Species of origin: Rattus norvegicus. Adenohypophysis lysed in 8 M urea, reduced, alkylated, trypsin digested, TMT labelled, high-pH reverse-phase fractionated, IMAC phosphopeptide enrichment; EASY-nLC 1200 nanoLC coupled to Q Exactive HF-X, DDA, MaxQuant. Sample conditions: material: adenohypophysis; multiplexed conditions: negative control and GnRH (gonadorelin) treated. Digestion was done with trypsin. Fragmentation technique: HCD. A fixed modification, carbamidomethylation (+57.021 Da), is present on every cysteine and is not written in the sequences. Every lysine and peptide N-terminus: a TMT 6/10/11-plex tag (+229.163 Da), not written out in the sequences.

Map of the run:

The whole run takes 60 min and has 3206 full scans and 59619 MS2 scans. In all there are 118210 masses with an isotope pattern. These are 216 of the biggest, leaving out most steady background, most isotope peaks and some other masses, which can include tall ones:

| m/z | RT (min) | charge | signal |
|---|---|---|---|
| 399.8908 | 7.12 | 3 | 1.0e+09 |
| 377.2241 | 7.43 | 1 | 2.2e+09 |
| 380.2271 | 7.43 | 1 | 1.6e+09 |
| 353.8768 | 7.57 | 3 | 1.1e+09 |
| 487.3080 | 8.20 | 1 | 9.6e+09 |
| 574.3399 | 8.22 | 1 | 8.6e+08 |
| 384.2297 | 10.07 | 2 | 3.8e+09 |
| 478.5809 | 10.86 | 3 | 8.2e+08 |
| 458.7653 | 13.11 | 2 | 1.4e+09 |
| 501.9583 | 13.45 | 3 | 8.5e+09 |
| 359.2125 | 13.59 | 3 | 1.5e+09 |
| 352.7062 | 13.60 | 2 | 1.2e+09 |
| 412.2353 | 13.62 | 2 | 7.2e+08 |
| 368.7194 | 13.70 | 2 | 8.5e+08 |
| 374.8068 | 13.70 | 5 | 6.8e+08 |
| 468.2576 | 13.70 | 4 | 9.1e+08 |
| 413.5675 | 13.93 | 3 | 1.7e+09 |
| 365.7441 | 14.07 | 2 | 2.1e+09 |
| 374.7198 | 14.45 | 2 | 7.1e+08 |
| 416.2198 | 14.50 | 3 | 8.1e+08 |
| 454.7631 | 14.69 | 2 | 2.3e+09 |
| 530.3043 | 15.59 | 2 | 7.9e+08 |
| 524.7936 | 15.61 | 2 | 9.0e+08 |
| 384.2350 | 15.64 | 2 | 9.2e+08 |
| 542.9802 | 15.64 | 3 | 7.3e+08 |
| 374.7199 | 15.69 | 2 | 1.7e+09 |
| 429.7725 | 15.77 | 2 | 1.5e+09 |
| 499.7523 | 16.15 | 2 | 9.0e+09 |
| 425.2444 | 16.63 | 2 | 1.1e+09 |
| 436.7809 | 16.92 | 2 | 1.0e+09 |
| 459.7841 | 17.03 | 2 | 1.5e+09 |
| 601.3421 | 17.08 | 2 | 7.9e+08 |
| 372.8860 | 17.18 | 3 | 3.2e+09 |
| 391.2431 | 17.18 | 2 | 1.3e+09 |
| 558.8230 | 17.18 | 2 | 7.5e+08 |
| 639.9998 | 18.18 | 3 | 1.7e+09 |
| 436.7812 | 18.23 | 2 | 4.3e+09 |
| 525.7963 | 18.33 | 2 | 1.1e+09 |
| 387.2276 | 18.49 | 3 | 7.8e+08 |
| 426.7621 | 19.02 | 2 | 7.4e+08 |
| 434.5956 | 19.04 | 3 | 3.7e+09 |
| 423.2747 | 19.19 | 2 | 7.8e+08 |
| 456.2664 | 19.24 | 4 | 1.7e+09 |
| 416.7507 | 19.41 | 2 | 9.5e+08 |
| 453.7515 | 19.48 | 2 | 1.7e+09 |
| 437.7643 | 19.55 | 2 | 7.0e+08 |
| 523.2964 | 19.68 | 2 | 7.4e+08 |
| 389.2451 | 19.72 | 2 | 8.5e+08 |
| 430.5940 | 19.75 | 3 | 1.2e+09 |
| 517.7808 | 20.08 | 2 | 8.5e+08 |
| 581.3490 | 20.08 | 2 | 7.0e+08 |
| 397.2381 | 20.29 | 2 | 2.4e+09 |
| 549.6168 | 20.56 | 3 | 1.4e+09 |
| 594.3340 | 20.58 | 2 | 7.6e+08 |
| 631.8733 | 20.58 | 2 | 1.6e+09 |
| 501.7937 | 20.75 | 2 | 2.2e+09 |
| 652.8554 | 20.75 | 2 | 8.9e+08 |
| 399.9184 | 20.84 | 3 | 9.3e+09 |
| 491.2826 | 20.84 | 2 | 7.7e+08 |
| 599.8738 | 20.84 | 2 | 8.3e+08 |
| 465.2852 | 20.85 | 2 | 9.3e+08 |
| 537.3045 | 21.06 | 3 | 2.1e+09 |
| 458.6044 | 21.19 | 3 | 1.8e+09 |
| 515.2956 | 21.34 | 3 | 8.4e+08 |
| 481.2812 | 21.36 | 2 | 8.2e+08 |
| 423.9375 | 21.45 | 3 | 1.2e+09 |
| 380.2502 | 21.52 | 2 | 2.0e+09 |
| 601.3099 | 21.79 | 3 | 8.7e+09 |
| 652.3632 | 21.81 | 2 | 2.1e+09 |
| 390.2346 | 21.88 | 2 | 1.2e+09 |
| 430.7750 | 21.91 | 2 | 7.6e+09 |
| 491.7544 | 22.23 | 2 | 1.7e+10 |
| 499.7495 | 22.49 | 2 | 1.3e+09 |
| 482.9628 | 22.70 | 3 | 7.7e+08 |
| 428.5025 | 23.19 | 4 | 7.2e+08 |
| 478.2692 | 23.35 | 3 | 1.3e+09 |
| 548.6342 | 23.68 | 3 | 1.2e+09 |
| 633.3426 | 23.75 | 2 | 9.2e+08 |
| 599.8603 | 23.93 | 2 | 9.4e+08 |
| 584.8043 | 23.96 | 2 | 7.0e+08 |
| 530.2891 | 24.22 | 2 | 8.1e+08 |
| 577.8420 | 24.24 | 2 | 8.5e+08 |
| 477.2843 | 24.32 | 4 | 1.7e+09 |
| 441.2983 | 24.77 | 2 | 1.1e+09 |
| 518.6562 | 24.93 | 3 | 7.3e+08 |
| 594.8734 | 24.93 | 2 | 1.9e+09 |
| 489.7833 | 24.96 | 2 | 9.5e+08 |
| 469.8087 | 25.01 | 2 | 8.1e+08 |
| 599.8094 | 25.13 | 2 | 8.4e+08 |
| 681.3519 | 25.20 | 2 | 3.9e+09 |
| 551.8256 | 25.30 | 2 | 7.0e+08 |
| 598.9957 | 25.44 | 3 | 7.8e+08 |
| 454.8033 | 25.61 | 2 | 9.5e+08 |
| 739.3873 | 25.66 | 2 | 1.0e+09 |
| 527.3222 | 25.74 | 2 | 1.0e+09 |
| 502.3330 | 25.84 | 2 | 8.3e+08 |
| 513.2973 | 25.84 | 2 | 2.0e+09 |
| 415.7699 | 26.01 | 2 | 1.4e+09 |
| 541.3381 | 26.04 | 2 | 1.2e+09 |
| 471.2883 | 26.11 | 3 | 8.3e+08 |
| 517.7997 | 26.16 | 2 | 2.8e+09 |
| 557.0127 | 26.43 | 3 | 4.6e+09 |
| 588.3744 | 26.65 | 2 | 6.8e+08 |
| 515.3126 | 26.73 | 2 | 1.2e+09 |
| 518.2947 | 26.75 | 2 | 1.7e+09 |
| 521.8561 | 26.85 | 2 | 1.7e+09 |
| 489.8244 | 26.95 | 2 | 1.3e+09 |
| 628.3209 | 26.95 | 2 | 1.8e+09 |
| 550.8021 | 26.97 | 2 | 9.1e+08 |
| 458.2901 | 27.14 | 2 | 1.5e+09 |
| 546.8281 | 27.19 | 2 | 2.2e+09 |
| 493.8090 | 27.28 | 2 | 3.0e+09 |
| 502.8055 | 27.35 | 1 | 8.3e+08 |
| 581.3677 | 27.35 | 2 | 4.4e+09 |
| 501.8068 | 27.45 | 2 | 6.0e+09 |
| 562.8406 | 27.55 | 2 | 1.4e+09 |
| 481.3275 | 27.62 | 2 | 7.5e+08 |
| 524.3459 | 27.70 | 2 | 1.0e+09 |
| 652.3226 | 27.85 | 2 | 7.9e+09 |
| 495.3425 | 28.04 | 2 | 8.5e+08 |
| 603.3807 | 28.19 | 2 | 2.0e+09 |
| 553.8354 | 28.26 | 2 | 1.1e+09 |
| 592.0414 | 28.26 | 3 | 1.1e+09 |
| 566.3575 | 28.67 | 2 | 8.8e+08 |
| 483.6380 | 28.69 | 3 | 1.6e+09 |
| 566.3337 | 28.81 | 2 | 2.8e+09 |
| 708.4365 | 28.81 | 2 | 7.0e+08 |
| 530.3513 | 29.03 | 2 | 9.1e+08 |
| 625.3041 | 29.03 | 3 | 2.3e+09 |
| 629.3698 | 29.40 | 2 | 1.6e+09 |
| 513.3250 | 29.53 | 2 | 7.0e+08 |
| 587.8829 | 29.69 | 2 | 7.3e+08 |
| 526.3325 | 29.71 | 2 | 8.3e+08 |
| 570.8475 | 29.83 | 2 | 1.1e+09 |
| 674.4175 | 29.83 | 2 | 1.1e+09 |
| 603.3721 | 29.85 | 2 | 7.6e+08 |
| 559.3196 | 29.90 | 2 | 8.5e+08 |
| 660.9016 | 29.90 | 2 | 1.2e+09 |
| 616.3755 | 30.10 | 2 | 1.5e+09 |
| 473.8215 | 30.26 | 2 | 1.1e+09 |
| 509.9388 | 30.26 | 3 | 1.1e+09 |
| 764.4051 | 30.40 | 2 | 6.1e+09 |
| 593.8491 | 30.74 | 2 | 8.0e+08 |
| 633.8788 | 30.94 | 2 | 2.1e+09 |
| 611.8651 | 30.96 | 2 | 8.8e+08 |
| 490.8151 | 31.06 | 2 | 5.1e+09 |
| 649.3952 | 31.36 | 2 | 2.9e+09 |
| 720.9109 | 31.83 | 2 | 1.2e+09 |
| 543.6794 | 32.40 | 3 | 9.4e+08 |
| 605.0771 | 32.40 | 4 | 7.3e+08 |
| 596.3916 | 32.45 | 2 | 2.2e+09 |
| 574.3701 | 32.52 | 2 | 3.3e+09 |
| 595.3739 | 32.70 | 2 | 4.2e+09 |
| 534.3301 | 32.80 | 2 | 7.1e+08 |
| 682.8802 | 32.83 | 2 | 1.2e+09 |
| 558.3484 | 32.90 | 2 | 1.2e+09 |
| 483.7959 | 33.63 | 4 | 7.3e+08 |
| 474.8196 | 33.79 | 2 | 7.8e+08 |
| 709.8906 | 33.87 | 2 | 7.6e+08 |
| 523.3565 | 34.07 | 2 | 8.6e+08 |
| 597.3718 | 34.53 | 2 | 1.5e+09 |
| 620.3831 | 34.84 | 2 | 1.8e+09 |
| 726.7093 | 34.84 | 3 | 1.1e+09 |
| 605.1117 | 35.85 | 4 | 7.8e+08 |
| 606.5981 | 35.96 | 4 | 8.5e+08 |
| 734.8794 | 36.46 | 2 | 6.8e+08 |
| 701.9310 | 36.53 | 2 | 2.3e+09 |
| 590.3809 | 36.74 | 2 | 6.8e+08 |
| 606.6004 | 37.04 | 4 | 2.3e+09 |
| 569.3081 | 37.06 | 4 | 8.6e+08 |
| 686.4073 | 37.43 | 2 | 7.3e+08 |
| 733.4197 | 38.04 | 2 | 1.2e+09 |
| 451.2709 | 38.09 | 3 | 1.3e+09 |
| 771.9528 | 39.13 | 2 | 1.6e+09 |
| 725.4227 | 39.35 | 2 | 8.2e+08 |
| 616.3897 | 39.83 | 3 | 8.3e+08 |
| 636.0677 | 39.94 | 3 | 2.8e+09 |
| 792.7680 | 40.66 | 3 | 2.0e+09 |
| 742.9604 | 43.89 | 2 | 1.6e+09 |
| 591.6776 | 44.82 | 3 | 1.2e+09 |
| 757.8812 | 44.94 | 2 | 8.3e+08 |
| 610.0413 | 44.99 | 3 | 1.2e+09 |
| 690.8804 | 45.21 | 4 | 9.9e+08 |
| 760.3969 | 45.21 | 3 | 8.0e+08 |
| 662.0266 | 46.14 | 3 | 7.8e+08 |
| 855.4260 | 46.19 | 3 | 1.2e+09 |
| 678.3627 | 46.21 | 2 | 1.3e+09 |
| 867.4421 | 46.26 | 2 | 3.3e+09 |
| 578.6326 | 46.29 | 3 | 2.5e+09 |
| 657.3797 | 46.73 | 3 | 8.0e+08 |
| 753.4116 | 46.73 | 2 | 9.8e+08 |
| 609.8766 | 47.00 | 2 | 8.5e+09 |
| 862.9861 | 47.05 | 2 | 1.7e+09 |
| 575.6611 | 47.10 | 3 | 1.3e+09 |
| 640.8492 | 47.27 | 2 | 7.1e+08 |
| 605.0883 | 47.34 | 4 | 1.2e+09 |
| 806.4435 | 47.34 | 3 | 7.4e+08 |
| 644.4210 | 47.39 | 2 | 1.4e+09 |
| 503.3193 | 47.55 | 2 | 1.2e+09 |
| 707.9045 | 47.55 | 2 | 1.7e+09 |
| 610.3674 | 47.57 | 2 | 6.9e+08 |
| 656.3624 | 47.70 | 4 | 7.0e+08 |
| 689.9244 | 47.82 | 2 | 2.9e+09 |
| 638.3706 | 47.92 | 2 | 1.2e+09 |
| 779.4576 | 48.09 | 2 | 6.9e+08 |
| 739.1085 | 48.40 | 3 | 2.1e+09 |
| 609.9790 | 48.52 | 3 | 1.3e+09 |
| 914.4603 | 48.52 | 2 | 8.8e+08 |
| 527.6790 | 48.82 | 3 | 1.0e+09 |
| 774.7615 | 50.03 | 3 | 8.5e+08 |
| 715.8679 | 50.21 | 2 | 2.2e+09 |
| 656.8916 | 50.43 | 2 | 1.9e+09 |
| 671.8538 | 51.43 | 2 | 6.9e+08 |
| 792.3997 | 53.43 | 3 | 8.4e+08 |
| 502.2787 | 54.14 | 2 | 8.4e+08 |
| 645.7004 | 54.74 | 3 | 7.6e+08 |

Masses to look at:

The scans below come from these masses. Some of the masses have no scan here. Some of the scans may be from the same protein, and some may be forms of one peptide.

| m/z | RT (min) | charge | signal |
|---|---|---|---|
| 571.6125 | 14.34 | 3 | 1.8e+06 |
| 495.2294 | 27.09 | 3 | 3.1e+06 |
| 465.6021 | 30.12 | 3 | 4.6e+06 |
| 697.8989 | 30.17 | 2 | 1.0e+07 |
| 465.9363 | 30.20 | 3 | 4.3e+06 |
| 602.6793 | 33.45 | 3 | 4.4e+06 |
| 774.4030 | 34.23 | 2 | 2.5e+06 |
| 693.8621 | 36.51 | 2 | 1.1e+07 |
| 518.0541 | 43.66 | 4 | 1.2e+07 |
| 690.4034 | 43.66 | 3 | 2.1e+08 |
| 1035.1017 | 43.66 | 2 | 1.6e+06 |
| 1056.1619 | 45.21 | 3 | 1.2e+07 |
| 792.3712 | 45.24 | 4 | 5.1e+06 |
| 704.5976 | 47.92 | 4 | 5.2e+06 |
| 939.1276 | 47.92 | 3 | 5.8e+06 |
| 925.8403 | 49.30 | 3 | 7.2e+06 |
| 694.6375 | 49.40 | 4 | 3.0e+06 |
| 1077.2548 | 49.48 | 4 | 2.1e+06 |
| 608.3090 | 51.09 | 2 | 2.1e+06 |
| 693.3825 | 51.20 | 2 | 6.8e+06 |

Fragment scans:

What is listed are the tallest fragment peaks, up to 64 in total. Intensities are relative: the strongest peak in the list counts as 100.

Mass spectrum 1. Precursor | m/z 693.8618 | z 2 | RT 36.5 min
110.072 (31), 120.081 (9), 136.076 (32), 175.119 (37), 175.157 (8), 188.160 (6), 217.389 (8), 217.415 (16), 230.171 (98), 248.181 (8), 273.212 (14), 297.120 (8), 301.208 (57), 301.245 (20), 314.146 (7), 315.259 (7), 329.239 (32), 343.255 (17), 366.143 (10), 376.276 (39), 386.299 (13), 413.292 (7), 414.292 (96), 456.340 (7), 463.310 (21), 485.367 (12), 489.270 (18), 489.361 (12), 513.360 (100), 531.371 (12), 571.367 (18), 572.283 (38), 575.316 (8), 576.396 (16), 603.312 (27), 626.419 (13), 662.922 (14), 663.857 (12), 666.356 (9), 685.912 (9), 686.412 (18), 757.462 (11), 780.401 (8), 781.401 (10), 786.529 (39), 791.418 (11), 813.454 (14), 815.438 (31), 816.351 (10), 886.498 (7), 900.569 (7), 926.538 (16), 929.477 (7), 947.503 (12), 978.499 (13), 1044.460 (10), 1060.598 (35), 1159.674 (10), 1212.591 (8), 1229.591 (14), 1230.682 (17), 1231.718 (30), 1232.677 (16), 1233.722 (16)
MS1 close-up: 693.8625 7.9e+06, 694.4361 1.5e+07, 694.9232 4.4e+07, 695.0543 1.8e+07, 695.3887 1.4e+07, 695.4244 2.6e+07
Best candidate: LIDEDYYAR - 0.98
Fragment matches:
175.119: y1 +R
572.283: y4 +YYA
816.351: y6 +ED
1044.460: y8 +ID
343.255: b1 +L
456.340: b2 +I
571.367: b3 +D
815.438: b5 +ED
978.499: b6 +Y
1212.591: b8 +YA
315.259: a1
136.076: immonium Y
230.171: whole tag

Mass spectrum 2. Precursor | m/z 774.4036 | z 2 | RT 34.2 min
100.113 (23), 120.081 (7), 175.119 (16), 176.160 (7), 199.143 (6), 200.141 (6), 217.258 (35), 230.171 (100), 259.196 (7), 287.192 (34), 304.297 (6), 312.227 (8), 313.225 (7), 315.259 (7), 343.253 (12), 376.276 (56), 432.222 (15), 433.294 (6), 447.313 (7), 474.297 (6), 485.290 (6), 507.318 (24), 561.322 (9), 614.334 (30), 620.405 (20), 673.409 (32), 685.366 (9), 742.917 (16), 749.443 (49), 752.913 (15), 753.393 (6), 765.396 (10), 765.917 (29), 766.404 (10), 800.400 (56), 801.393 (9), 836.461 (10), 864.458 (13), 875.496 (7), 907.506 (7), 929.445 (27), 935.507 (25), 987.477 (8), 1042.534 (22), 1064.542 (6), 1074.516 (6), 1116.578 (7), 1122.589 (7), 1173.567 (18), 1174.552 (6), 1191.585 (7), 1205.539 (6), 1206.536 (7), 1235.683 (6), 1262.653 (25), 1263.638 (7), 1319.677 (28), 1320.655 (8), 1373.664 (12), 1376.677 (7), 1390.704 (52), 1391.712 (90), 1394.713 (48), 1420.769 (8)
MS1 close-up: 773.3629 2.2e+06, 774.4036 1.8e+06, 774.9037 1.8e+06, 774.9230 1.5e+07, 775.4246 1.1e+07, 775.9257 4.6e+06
Best candidate: LMSPTLEDQER - 0.55
Fragment matches:
175.119: y1 +R
432.222: y3 +QE
987.477: y8
1074.516: y9 +S
1205.539: y10 +M
343.253: b1 +L
474.297: b2 +M
561.322: b3 +S
1116.578: b8
1373.664: b10 +QE
315.259: a1
765.396: precursor-H2O++
230.171: whole tag
1206.536: y10 M+1

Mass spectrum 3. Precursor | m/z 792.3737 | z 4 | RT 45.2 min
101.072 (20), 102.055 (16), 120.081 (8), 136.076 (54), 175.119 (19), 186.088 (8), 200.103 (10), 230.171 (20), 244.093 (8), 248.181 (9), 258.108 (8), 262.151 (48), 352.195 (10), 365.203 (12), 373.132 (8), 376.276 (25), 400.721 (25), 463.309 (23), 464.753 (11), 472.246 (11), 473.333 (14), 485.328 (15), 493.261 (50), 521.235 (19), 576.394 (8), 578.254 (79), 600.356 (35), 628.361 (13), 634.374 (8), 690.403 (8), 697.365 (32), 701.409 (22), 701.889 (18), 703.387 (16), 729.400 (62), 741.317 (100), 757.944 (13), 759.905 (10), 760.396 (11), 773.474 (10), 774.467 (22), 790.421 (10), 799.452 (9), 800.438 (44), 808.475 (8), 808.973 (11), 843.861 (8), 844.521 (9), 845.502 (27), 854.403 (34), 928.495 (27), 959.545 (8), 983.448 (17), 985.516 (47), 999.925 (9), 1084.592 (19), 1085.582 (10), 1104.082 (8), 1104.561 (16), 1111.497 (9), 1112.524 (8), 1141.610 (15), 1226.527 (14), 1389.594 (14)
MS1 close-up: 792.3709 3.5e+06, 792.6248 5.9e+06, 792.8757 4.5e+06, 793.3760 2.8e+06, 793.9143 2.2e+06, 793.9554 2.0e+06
Best candidate: AALDEAQGVGLDSTGYYDQEIYGGSDSR - 0.99
Fragment matches:
175.119: y1 +R
262.151: y2 +S
521.235: y5 +GSD
578.254: y6 +G
741.317: y7 +Y
854.403: y8 +I
983.448: y9 +E
1111.497: y10 +Q
1226.527: y11 +D
1389.594: y12 +Y
485.328: b3 +AAL
600.356: b4 +D
729.400: b5 +E
800.438: b6 +A
928.495: b7 +Q
985.516: b8 +G
1084.592: b9 +V
1141.610: b10 +G
701.409: a5
186.088: internal-QG
200.103: internal-AQ
244.093: internal-DQ
258.108: internal-QE
101.072: immonium Q
102.055: immonium E
136.076: immonium Y
230.171: whole tag

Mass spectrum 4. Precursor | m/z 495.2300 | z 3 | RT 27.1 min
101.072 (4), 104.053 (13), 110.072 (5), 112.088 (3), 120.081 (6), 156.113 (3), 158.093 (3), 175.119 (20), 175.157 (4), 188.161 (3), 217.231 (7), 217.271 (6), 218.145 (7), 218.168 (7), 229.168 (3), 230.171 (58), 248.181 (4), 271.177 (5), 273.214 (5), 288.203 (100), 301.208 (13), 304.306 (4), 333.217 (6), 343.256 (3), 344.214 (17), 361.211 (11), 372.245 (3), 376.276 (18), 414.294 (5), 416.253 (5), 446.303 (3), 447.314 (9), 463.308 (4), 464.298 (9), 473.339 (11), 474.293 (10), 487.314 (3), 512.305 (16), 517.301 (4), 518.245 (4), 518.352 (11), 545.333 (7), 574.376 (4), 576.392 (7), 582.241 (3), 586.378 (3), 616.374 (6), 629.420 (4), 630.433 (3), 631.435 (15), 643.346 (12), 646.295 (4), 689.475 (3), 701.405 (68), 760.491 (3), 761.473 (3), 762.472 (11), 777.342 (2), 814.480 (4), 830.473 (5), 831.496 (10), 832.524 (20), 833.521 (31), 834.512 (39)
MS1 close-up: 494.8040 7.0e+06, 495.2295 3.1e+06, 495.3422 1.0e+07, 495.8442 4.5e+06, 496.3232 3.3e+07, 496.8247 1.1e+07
Best candidate: NPAMMQEM(+15.99)MR - 0.50; or NPAMMQEMM(+15.99)R - 0.30; or NPAMM(+15.99)QEMMR - 0.10
Fragment matches (best match):
175.119: y1 +R
582.241: y4 +EM(+15.99)M
344.214: b1 +N
512.305: b3 +PA
643.346: b4 +M
158.093: y1-NH3
518.245: y4-CH4SO
777.342: y6-CH4SO
101.072: immonium Q
104.053: immonium M
112.088: immonium R-NH3
230.171: whole tag

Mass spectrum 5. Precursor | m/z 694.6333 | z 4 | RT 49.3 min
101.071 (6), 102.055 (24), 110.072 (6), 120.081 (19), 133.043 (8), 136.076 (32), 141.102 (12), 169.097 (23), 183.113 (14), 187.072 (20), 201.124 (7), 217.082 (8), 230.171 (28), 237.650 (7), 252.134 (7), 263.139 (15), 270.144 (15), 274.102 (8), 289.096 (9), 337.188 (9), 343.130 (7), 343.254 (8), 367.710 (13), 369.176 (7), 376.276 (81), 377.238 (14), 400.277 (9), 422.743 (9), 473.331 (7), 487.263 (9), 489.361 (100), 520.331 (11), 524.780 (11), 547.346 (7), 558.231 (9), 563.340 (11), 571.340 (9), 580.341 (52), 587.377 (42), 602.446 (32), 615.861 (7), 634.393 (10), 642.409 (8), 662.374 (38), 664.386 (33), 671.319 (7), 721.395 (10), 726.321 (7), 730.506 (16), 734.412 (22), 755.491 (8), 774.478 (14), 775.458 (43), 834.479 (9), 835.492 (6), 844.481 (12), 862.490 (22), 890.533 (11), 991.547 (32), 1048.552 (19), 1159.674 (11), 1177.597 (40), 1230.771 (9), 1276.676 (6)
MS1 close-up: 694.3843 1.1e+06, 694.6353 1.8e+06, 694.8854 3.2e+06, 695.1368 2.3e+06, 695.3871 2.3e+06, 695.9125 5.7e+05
Best candidate: LGFDISEGEVTAPAPATCQILK - 0.99
Fragment matches:
376.276: y1 +K
489.361: y2 +L
602.446: y3 +I
730.506: y4 +Q
890.533: y5 +C
1159.674: y8 +PAT
580.341: y8++
615.861: y9++ +A
664.386: y10++ +P
343.254: b1 +L
400.277: b2 +G
547.346: b3 +F
662.374: b4 +D
775.458: b5 +I
862.490: b6 +S
1048.552: b8 +EG
1177.597: b9 +E
1276.676: b10 +V
571.340: y8-H2O++
844.481: b6-H2O
141.102: internal-AP-CO
169.097: internal-AP
183.113: internal-IS-H2O
187.072: internal-EG
201.124: internal-IS
217.082: internal-SE
252.134: internal-TAP-H2O
270.144: internal-TAP
274.102: internal-SEG
289.096: internal-CQ
337.188: internal-APAP
671.319: internal-PATCQI
101.071: immonium Q
102.055: immonium E
120.081: immonium F
133.043: immonium C(cam)
230.171: whole tag

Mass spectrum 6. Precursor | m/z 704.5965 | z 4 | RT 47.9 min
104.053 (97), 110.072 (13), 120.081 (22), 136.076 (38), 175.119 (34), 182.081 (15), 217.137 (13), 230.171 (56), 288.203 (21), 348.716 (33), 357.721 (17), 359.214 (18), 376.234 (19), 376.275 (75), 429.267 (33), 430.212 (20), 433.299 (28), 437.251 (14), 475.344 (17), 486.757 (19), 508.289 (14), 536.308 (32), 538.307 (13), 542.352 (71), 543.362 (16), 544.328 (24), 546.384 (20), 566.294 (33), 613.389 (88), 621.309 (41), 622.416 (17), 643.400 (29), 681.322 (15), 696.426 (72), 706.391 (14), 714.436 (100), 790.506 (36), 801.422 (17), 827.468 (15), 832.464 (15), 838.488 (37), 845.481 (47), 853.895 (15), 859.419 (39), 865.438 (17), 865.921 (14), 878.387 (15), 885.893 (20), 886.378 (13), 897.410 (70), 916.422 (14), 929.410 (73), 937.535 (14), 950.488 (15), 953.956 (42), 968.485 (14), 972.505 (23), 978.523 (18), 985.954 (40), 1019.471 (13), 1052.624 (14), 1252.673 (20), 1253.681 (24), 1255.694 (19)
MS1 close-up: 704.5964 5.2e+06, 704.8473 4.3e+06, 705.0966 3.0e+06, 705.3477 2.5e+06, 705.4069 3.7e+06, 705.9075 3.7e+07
Best candidate: AAGLATMISTMRPDIDNM(+15.99)DEYVR - 0.70; or AAGLATMISTM(+15.99)RPDIDNMDEYVR - 0.25
Fragment matches (best match):
175.119: y1 +R
437.251: y3 +YV
566.294: y4 +E
681.322: y5 +D
885.893: y14++
929.410: y15++ +S
985.954: y16++ +I
429.267: b3 +AAG
542.352: b4 +L
613.389: b5 +A
714.436: b6 +T
845.481: b7 +M
853.895: y14-CH4SO++
897.410: y15-CH4SO++
953.956: y16-CH4SO++
696.426: b6-H2O
827.468: b7-H2O
104.053: immonium M
136.076: immonium Y
230.171: whole tag

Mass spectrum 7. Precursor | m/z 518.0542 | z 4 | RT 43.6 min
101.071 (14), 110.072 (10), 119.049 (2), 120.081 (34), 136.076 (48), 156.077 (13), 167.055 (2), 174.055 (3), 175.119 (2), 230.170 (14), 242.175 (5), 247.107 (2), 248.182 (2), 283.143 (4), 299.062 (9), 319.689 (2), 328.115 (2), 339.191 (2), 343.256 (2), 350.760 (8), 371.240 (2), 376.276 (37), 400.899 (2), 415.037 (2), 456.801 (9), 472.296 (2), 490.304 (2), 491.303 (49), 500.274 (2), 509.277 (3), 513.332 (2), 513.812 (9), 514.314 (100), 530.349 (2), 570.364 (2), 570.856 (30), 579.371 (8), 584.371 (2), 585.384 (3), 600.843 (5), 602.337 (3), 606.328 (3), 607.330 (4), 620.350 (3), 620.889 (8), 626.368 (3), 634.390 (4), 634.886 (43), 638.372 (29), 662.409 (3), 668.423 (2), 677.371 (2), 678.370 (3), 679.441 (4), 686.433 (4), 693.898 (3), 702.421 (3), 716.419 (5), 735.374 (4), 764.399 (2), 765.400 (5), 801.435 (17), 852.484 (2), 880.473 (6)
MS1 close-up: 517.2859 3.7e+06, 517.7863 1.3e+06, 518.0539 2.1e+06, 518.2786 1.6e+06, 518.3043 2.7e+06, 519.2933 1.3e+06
Best candidate: LKPDDIQYFDK - 0.99
Fragment matches:
376.276: y1 +K
491.303: y2 +D
638.372: y3 +F
319.689: y3++
801.435: y4 +Y
343.256: b1 +L
350.760: b2++ +K
456.801: b4++ +PD
514.314: b5++ +D
570.856: b6++ +I
634.886: b7++ +Q
716.419: b8++ +Y
626.368: b7-NH3++
328.115: internal-PDD
101.071: immonium Q
120.081: immonium F
136.076: immonium Y
230.170: whole tag

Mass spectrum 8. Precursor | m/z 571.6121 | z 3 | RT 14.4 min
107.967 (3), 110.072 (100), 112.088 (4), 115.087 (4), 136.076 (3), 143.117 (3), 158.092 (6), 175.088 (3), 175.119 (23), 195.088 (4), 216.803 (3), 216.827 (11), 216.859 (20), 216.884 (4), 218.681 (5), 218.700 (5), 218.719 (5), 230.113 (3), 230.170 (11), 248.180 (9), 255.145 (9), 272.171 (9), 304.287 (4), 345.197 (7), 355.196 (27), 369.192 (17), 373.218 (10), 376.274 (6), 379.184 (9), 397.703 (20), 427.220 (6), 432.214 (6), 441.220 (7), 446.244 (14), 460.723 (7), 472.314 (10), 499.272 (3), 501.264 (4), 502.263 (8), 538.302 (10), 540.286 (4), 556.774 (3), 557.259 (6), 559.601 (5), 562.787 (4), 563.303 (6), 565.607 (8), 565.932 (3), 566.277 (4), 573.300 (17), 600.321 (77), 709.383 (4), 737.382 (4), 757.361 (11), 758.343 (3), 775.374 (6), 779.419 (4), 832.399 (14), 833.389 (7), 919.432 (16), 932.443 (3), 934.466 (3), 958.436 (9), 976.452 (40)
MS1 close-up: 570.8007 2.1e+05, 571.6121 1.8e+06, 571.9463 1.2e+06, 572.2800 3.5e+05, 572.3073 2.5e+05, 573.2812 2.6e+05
Best candidate: DTPGHGSGW(+15.99)AETPR - 0.90
Fragment matches:
175.119: y1 +R
272.171: y2 +P
373.218: y3 +T
502.263: y4 +E
573.300: y5 +A
775.374: y6 +W(+15.99)
832.399: y7 +G
919.432: y8 +S
976.452: y9 +G
557.259: y10++ +H
345.197: b1 +D
446.244: b2 +T
600.321: b4 +PG
737.382: b5 +H
369.192: b5++
397.703: b6++ +G
441.220: b7++ +S
158.092: y1-NH3
255.145: y2-NH3
757.361: y6-H2O
758.343: y6-NH3
379.184: y6-H2O++
958.436: y9-H2O
432.214: b7-H2O++
460.723: b8-H2O++
709.383: a5
565.607: precursor-H2O+++
565.932: precursor-NH3+++
195.088: internal-GH
110.072: immonium H
112.088: immonium R-NH3
230.170: whole tag

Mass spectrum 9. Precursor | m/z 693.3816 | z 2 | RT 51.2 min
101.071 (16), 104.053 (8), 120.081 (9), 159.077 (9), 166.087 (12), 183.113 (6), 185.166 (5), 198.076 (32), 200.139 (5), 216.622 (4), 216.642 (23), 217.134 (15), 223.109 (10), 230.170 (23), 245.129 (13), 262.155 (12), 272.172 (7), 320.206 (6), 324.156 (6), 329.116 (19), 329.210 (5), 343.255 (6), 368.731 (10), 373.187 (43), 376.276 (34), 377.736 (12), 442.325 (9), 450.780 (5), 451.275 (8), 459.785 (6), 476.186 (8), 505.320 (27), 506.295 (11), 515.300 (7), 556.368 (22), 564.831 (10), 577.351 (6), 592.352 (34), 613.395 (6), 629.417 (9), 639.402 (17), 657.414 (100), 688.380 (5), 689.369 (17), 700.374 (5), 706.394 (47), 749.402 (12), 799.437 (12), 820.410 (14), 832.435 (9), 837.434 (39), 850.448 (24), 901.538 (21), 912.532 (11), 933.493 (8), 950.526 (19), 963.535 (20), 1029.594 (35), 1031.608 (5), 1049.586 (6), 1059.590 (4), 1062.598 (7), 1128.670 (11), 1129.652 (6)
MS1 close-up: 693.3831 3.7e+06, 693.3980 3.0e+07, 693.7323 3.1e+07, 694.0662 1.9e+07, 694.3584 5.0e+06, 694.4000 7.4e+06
Best candidate: ALYGDTLVTGF - 0.90
Fragment matches:
166.087: y1 +F
223.109: y2 +G
324.156: y3 +T
577.351: b3 +ALY
749.402: b5 +GD
850.448: b6 +T
963.535: b7 +L
1062.598: b8 +V
832.435: b6-H2O
120.081: immonium F
230.170: whole tag

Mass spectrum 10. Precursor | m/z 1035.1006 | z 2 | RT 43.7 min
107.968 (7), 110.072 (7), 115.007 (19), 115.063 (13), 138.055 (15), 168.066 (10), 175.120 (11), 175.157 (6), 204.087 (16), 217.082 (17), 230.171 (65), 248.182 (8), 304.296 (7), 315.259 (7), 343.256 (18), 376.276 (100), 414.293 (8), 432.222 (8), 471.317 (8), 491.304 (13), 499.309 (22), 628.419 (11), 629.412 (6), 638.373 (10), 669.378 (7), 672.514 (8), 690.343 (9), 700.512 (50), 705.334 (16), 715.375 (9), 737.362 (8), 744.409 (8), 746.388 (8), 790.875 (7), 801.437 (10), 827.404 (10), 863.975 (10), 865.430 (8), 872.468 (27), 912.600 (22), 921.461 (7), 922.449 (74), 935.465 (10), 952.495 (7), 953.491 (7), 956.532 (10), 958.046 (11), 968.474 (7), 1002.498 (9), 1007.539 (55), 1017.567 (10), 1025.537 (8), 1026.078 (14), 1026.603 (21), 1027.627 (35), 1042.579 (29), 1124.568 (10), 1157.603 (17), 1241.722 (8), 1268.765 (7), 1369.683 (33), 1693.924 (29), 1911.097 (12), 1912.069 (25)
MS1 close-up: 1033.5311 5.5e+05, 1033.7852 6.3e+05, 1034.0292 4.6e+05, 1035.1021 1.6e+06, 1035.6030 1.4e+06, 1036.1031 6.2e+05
The same neutral mass as scan 7, at another charge and at about the same time. Recurring here: that scan's b1, y1, y2, y3 and y4.
Best candidate: LKPDDIQYFDK - 0.99
Fragment matches:
376.276: y1 +K
491.304: y2 +D
638.373: y3 +F
801.437: y4 +Y
1042.579: y6 +IQ
1157.603: y7 +D
1369.683: y9 +PD
863.975: y10++ +K
343.256: b1 +L
700.512: b2 +K
912.600: b4 +PD
1027.627: b5 +D
1268.765: b7 +IQ
1693.924: b10 +YFD
315.259: a1
672.514: a2
230.171: whole tag

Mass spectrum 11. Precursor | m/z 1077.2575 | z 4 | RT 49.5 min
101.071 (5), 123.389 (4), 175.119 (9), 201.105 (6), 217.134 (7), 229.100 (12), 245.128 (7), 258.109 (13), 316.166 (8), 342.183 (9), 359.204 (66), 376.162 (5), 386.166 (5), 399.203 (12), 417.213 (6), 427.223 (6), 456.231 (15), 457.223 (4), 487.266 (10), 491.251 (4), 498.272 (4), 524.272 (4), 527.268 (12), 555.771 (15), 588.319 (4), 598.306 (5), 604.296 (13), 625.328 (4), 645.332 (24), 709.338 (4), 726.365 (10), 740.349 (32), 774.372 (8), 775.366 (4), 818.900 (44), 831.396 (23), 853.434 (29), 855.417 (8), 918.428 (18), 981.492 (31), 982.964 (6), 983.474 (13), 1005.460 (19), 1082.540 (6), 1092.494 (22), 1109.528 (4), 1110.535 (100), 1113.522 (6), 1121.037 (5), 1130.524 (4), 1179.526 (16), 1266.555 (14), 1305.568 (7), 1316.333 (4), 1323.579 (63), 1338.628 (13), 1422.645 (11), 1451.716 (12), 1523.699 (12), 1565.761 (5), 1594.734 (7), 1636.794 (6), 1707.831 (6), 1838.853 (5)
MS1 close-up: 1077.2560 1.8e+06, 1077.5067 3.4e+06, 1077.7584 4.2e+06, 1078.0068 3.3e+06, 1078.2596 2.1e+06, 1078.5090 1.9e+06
Best candidate: MYTDIQEPMLNAAQEQFGGNPFATVGSSSSSGEGTQPSR - 0.99
Fragment matches:
175.119: y1 +R
359.204: y3 +PS
487.266: y4 +Q
645.332: y6 +GT
774.372: y7 +E
831.396: y8 +G
918.428: y9 +S
1005.460: y10 +S
1092.494: y11 +S
1179.526: y12 +S
1266.555: y13 +S
1323.579: y14 +G
1422.645: y15 +V
1523.699: y16 +T
1594.734: y17 +A
1838.853: y19 +PF
524.272: b2 +MY
625.328: b3 +T
740.349: b4 +D
853.434: b5 +I
981.492: b6 +Q
1110.535: b7 +E
1338.628: b9 +PM
1451.716: b10 +L
1565.761: b11 +N
1636.794: b12 +A
1707.831: b13 +A
1305.568: y14-H2O
1082.540: a7
201.105: internal-PM-CO
217.134: internal-PF-CO
229.100: internal-PM
245.128: internal-PF
258.109: internal-QE
316.166: internal-PFA
342.183: internal-PML
376.162: internal-FGGN
386.166: internal-QEQ
417.213: internal-PFAT
456.231: internal-PMLN
527.268: internal-PMLNA
598.306: internal-PMLNAA
101.071: immonium Q

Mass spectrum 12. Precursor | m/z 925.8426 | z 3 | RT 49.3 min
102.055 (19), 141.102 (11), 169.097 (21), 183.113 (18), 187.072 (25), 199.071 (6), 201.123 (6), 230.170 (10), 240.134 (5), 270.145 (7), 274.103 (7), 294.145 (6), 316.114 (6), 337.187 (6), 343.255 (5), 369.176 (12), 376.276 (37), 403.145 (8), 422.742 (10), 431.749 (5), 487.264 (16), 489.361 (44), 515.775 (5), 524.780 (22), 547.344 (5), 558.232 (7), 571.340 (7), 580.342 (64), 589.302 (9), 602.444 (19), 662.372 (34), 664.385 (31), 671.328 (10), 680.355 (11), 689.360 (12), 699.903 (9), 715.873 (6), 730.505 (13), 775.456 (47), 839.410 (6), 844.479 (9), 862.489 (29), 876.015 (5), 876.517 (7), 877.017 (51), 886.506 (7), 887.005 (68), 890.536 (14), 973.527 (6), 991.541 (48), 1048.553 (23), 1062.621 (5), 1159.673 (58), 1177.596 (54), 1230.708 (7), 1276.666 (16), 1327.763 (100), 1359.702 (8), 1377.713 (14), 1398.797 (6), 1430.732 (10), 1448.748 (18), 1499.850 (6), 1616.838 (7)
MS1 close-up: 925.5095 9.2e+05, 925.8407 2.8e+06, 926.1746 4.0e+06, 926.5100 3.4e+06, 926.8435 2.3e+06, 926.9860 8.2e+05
Same neutral mass as scan 5, in a different charge state and at about the same time. Shared peaks include that scan's y1, y2, y3, y4, y5, y8, y8++ and y10++.
Best candidate: LGFDISEGEVTAPAPATCQILK - 0.99
Fragment matches:
376.276: y1 +K
489.361: y2 +L
602.444: y3 +I
730.505: y4 +Q
890.536: y5 +C
1062.621: y7 +AT
1159.673: y8 +P
580.342: y8++
1230.708: y9 +A
1327.763: y10 +P
664.385: y10++
1398.797: y11 +A
699.903: y11++
1499.850: y12 +T
343.255: b1 +L
547.344: b3 +GF
662.372: b4 +D
775.456: b5 +I
862.489: b6 +S
1048.553: b8 +EG
1177.596: b9 +E
1276.666: b10 +V
1377.713: b11 +T
1448.748: b12 +A
1616.838: b14 +PA
571.340: y8-H2O++
844.479: b6-H2O
973.527: b7-H2O
1359.702: b11-H2O
1430.732: b12-H2O
141.102: internal-AP-CO
169.097: internal-AP
183.113: internal-IS-H2O
187.072: internal-EG
201.123: internal-IS
240.134: internal-APA
270.145: internal-TAP
274.103: internal-SEG
316.114: internal-EGE
337.187: internal-APAP
403.145: internal-SEGE
558.232: internal-PATCQ
102.055: immonium E
230.170: whole tag

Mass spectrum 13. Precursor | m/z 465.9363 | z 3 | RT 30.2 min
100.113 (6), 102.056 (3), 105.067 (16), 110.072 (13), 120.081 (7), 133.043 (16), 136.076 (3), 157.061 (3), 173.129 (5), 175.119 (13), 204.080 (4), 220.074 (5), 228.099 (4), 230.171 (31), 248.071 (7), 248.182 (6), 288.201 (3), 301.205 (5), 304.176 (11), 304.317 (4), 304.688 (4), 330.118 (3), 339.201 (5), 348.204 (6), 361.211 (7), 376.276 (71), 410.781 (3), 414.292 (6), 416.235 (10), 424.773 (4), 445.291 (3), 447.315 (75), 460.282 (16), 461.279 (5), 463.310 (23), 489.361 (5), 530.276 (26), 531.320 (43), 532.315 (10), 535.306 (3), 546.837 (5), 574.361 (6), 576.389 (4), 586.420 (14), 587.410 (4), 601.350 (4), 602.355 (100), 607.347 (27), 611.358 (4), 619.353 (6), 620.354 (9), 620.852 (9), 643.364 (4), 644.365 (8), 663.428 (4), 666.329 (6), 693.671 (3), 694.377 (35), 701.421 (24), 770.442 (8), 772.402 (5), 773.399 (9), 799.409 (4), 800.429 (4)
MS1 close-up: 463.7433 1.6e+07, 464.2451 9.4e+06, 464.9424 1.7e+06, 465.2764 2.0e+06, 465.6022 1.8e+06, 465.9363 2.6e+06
Best candidate: MVAAVSCAK picked at isotope +1 - 0.99
Fragment matches:
376.276: y1 +K
447.315: y2 +A
607.347: y3 +C
304.176: y3++
694.377: y4 +S
361.211: b1 +M
460.282: b2 +V
531.320: b3 +A
602.355: b4 +A
701.421: b5 +V
770.442: b6-H2O
574.361: a4
220.074: internal-SC-CO
248.071: internal-SC
133.043: immonium C(cam)
230.171: whole tag

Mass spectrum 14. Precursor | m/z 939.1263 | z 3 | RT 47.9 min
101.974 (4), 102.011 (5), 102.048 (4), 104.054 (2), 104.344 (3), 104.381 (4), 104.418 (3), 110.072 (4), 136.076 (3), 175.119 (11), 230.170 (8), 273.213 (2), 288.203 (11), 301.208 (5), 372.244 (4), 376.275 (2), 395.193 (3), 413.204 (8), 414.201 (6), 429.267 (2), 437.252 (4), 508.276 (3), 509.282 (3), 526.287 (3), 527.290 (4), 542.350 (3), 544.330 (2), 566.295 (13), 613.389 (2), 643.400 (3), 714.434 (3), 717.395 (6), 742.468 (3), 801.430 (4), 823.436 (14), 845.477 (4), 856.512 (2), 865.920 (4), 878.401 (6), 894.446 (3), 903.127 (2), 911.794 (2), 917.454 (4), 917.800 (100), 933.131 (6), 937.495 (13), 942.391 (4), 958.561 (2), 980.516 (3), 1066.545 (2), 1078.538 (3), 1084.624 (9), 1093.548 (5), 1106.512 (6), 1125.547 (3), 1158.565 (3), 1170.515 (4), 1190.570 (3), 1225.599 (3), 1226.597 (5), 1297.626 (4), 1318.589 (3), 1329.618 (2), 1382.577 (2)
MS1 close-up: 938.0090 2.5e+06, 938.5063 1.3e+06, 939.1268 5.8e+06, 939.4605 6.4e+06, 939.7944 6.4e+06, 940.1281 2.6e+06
Best candidate: AAGLATMISTMRPDIDNM(+15.99)DEYVR - 0.99
Fragment matches:
175.119: y1 +R
437.252: y3 +YV
566.295: y4 +E
1170.515: y9
301.208: b1 +A
372.244: b2 +A
429.267: b3 +G
542.350: b4 +L
613.389: b5 +A
714.434: b6 +T
845.477: b7 +M
958.561: b8 +I
717.395: b12++
823.436: b14++ +PD
937.495: b16++ +ID
1125.547: b19++ +NM(+15.99)D
878.401: y7-CH4SO
1106.512: y9-CH4SO
1318.589: y11-CH4SO
273.213: a1
917.800: precursor-CH4SO+++
933.131: precursor-H2O+++
104.054: immonium M
136.076: immonium Y
230.170: whole tag

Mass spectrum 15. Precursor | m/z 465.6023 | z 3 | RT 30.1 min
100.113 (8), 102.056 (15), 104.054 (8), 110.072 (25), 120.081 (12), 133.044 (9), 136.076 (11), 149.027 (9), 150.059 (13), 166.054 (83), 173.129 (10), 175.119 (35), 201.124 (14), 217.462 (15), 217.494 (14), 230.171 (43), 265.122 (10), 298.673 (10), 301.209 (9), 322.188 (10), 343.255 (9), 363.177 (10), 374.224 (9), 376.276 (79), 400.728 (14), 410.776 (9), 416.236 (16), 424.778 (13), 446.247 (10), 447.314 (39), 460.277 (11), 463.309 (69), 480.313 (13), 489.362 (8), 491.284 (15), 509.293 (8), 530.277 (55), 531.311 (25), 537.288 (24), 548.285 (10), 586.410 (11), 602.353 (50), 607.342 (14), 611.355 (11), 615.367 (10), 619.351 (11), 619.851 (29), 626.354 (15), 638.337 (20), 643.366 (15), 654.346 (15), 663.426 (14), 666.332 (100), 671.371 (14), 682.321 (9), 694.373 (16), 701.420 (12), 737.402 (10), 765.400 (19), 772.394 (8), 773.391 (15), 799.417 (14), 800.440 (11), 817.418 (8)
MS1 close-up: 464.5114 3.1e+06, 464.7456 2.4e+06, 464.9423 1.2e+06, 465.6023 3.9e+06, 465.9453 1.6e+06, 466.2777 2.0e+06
Best candidate: MVAAVSCAK - 0.99
Fragment matches:
376.276: y1 +K
447.314: y2 +A
607.342: y3 +C
694.373: y4 +S
460.277: b2 +MV
531.311: b3 +A
602.353: b4 +A
701.420: b5 +V
104.054: immonium M
133.044: immonium C(cam)
230.171: whole tag

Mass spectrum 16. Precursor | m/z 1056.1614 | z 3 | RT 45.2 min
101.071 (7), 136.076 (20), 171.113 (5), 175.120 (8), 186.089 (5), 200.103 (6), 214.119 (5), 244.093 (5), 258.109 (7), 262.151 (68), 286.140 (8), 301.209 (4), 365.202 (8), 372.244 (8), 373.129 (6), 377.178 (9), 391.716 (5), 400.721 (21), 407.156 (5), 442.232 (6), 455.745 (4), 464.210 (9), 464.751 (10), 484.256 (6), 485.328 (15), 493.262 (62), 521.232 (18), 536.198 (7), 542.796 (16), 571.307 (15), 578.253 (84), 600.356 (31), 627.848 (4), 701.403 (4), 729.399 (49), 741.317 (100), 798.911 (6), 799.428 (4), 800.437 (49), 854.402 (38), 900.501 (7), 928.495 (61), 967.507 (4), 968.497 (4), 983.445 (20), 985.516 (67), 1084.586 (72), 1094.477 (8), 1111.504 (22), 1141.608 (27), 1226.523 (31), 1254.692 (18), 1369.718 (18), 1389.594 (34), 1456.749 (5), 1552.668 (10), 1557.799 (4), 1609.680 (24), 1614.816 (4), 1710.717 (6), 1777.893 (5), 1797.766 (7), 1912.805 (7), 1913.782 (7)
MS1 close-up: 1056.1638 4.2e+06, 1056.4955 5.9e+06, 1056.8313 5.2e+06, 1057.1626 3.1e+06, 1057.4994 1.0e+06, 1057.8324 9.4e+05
Same neutral mass as scan 3, at another charge and at about the same time. Recurring here: scan 3's y5, y6, y7, y8, y9, y10, y11 and y12.
Best candidate: AALDEAQGVGLDSTGYYDQEIYGGSDSR - 0.99
Fragment matches:
175.120: y1 +R
262.151: y2 +S
377.178: y3 +D
464.210: y4 +S
521.232: y5 +G
578.253: y6 +G
741.317: y7 +Y
854.402: y8 +I
983.445: y9 +E
1111.504: y10 +Q
1226.523: y11 +D
1389.594: y12 +Y
1552.668: y13 +Y
1609.680: y14 +G
1710.717: y15 +T
1797.766: y16 +S
301.209: b1 +A
372.244: b2 +A
485.328: b3 +L
600.356: b4 +D
729.399: b5 +E
800.437: b6 +A
928.495: b7 +Q
985.516: b8 +G
1084.586: b9 +V
1141.608: b10 +G
1254.692: b11 +L
1369.718: b12 +D
1456.749: b13 +S
1557.799: b14 +T
1614.816: b15 +G
1777.893: b16 +Y
1094.477: y10-NH3
967.507: b8-H2O
968.497: b8-NH3
701.403: a5
900.501: a7
171.113: internal-GL
186.089: internal-QG
200.103: internal-AQ
214.119: internal-GVG
244.093: internal-DQ
258.109: internal-QE
286.140: internal-GLD
407.156: internal-YDQ
536.198: internal-YDQE
101.071: immonium Q
136.076: immonium Y

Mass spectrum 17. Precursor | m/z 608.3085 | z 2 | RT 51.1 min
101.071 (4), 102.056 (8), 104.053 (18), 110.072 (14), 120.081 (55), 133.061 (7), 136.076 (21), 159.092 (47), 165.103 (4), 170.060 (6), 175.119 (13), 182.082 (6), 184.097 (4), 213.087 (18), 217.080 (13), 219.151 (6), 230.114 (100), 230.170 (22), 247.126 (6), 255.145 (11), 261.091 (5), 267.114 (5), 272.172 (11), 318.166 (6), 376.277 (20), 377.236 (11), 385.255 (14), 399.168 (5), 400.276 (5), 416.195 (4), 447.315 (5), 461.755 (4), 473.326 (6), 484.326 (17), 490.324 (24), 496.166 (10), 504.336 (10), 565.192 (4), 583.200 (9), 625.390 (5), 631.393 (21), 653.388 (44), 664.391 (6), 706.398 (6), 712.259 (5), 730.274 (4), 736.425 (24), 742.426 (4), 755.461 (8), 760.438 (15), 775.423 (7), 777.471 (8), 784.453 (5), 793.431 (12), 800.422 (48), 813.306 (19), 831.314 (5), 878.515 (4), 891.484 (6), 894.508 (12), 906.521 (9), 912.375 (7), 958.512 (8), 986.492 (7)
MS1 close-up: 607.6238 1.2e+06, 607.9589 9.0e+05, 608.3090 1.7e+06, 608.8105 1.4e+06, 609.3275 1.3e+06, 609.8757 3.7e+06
Best candidate: FLYM(+15.99)WPN - 0.99
Fragment matches:
133.061: y1 +N
230.114: y2 +P
416.195: y3 +W
377.236: b1 +F
490.324: b2 +L
653.388: b3 +Y
800.422: b4 +M(+15.99)
213.087: y2-NH3
399.168: y3-NH3
736.425: b4-CH4SO
625.390: a3
104.053: immonium M
120.081: immonium F
136.076: immonium Y
159.092: immonium W
230.170: whole tag

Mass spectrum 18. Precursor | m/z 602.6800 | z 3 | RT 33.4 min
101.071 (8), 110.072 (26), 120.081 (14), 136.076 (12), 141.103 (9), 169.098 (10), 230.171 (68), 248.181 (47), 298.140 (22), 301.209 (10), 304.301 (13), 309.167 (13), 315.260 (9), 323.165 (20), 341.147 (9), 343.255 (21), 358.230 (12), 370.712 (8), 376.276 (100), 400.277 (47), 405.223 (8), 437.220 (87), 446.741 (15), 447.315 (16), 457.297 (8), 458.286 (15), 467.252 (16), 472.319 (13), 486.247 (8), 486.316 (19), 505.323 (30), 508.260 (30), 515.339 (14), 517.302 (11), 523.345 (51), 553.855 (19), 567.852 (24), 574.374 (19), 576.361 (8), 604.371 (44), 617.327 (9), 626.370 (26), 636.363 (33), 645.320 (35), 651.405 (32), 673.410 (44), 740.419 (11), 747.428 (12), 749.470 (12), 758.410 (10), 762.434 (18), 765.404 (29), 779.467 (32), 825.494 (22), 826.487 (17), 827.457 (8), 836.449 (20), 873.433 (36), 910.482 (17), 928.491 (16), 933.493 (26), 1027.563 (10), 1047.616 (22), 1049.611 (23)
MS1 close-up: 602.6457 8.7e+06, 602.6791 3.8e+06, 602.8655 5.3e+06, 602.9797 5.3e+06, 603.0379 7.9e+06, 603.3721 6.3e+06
Best candidate: AVPENSTVQQFK - 0.99
Fragment matches:
376.276: y1 +K
523.345: y2 +F
651.405: y3 +Q
779.467: y4 +Q
301.209: b1 +A
400.277: b2 +V
626.370: b4 +PE
740.419: b5 +N
827.457: b6 +S
928.491: b7 +T
1027.563: b8 +V
762.434: y4-NH3
910.482: b7-H2O
341.147: internal-PEN
101.071: immonium Q
120.081: immonium F
230.171: whole tag

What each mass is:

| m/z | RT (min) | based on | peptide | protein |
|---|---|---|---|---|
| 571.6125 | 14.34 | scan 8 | DTPGHGSGW(+15.99)AETPR | Sf3b1 |
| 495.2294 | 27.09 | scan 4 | NPAMMQEM(+15.99)MR (site uncertain) | Ubqln2 |
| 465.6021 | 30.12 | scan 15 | MVAAVSCAK | Mccc2 |
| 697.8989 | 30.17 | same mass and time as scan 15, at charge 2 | MVAAVSCAK | Mccc2 |
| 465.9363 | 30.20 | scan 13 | MVAAVSCAK picked at isotope +1 | Mccc2 |
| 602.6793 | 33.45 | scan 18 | AVPENSTVQQFK | Ubqln2 |
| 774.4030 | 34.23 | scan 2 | LMSPTLEDQER (uncertain) | Sf3b1, if the peptide is right |
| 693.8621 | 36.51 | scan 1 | LIDEDYYAR | Sf3b1 |
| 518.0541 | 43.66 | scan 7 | LKPDDIQYFDK | Sf3b1 |
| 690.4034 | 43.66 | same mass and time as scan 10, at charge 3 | LKPDDIQYFDK | Sf3b1 |
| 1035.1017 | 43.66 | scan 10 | LKPDDIQYFDK | Sf3b1 |
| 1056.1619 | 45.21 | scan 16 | AALDEAQGVGLDSTGYYDQEIYGGSDSR | Sf3b1 |
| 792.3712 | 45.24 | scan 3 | AALDEAQGVGLDSTGYYDQEIYGGSDSR | Sf3b1 |
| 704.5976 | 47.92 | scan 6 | AAGLATMISTMRPDIDNM(+15.99)DEYVR (site uncertain) | Sf3b1 |
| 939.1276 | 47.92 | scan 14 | AAGLATMISTMRPDIDNM(+15.99)DEYVR | Sf3b1 |
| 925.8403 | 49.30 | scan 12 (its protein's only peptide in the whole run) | LGFDISEGEVTAPAPATCQILK | Lhpp (rests on one peptide) |
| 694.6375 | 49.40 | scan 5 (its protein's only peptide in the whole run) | LGFDISEGEVTAPAPATCQILK | Lhpp (rests on one peptide) |
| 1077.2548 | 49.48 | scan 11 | MYTDIQEPMLNAAQEQFGGNPFATVGSSSSSGEGTQPSR | Ubqln2 |
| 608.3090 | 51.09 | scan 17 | FLYM(+15.99)WPN | Mccc2 |
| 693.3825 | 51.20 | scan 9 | ALYGDTLVTGF | Mccc2 |

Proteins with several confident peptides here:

- Scans 1, 3, 6, 7, 8, 10, 14 and 16: 5 peptides of Splicing factor 3B subunit 1 (Sf3b1, G3V7T6). These scans cover residues 23-50, 302-315, 467-477, 582-590 and 603-625 of its 1304 residues. Scan 2 may belong here too.
- Scans 4, 11 and 18: 3 peptides of Ubiquilin 2 (Ubqln2, D4AA63). These scans cover residues 47-58, 252-261 and 283-321 of its 638 residues.
- Scans 9, 13, 15 and 17: 3 peptides of Methylcrotonoyl-CoA carboxylase beta chain, mitochondrial (Mccc2, Q5XIT9). These scans cover residues 349-359, 425-433 and 461-467 of its 563 residues.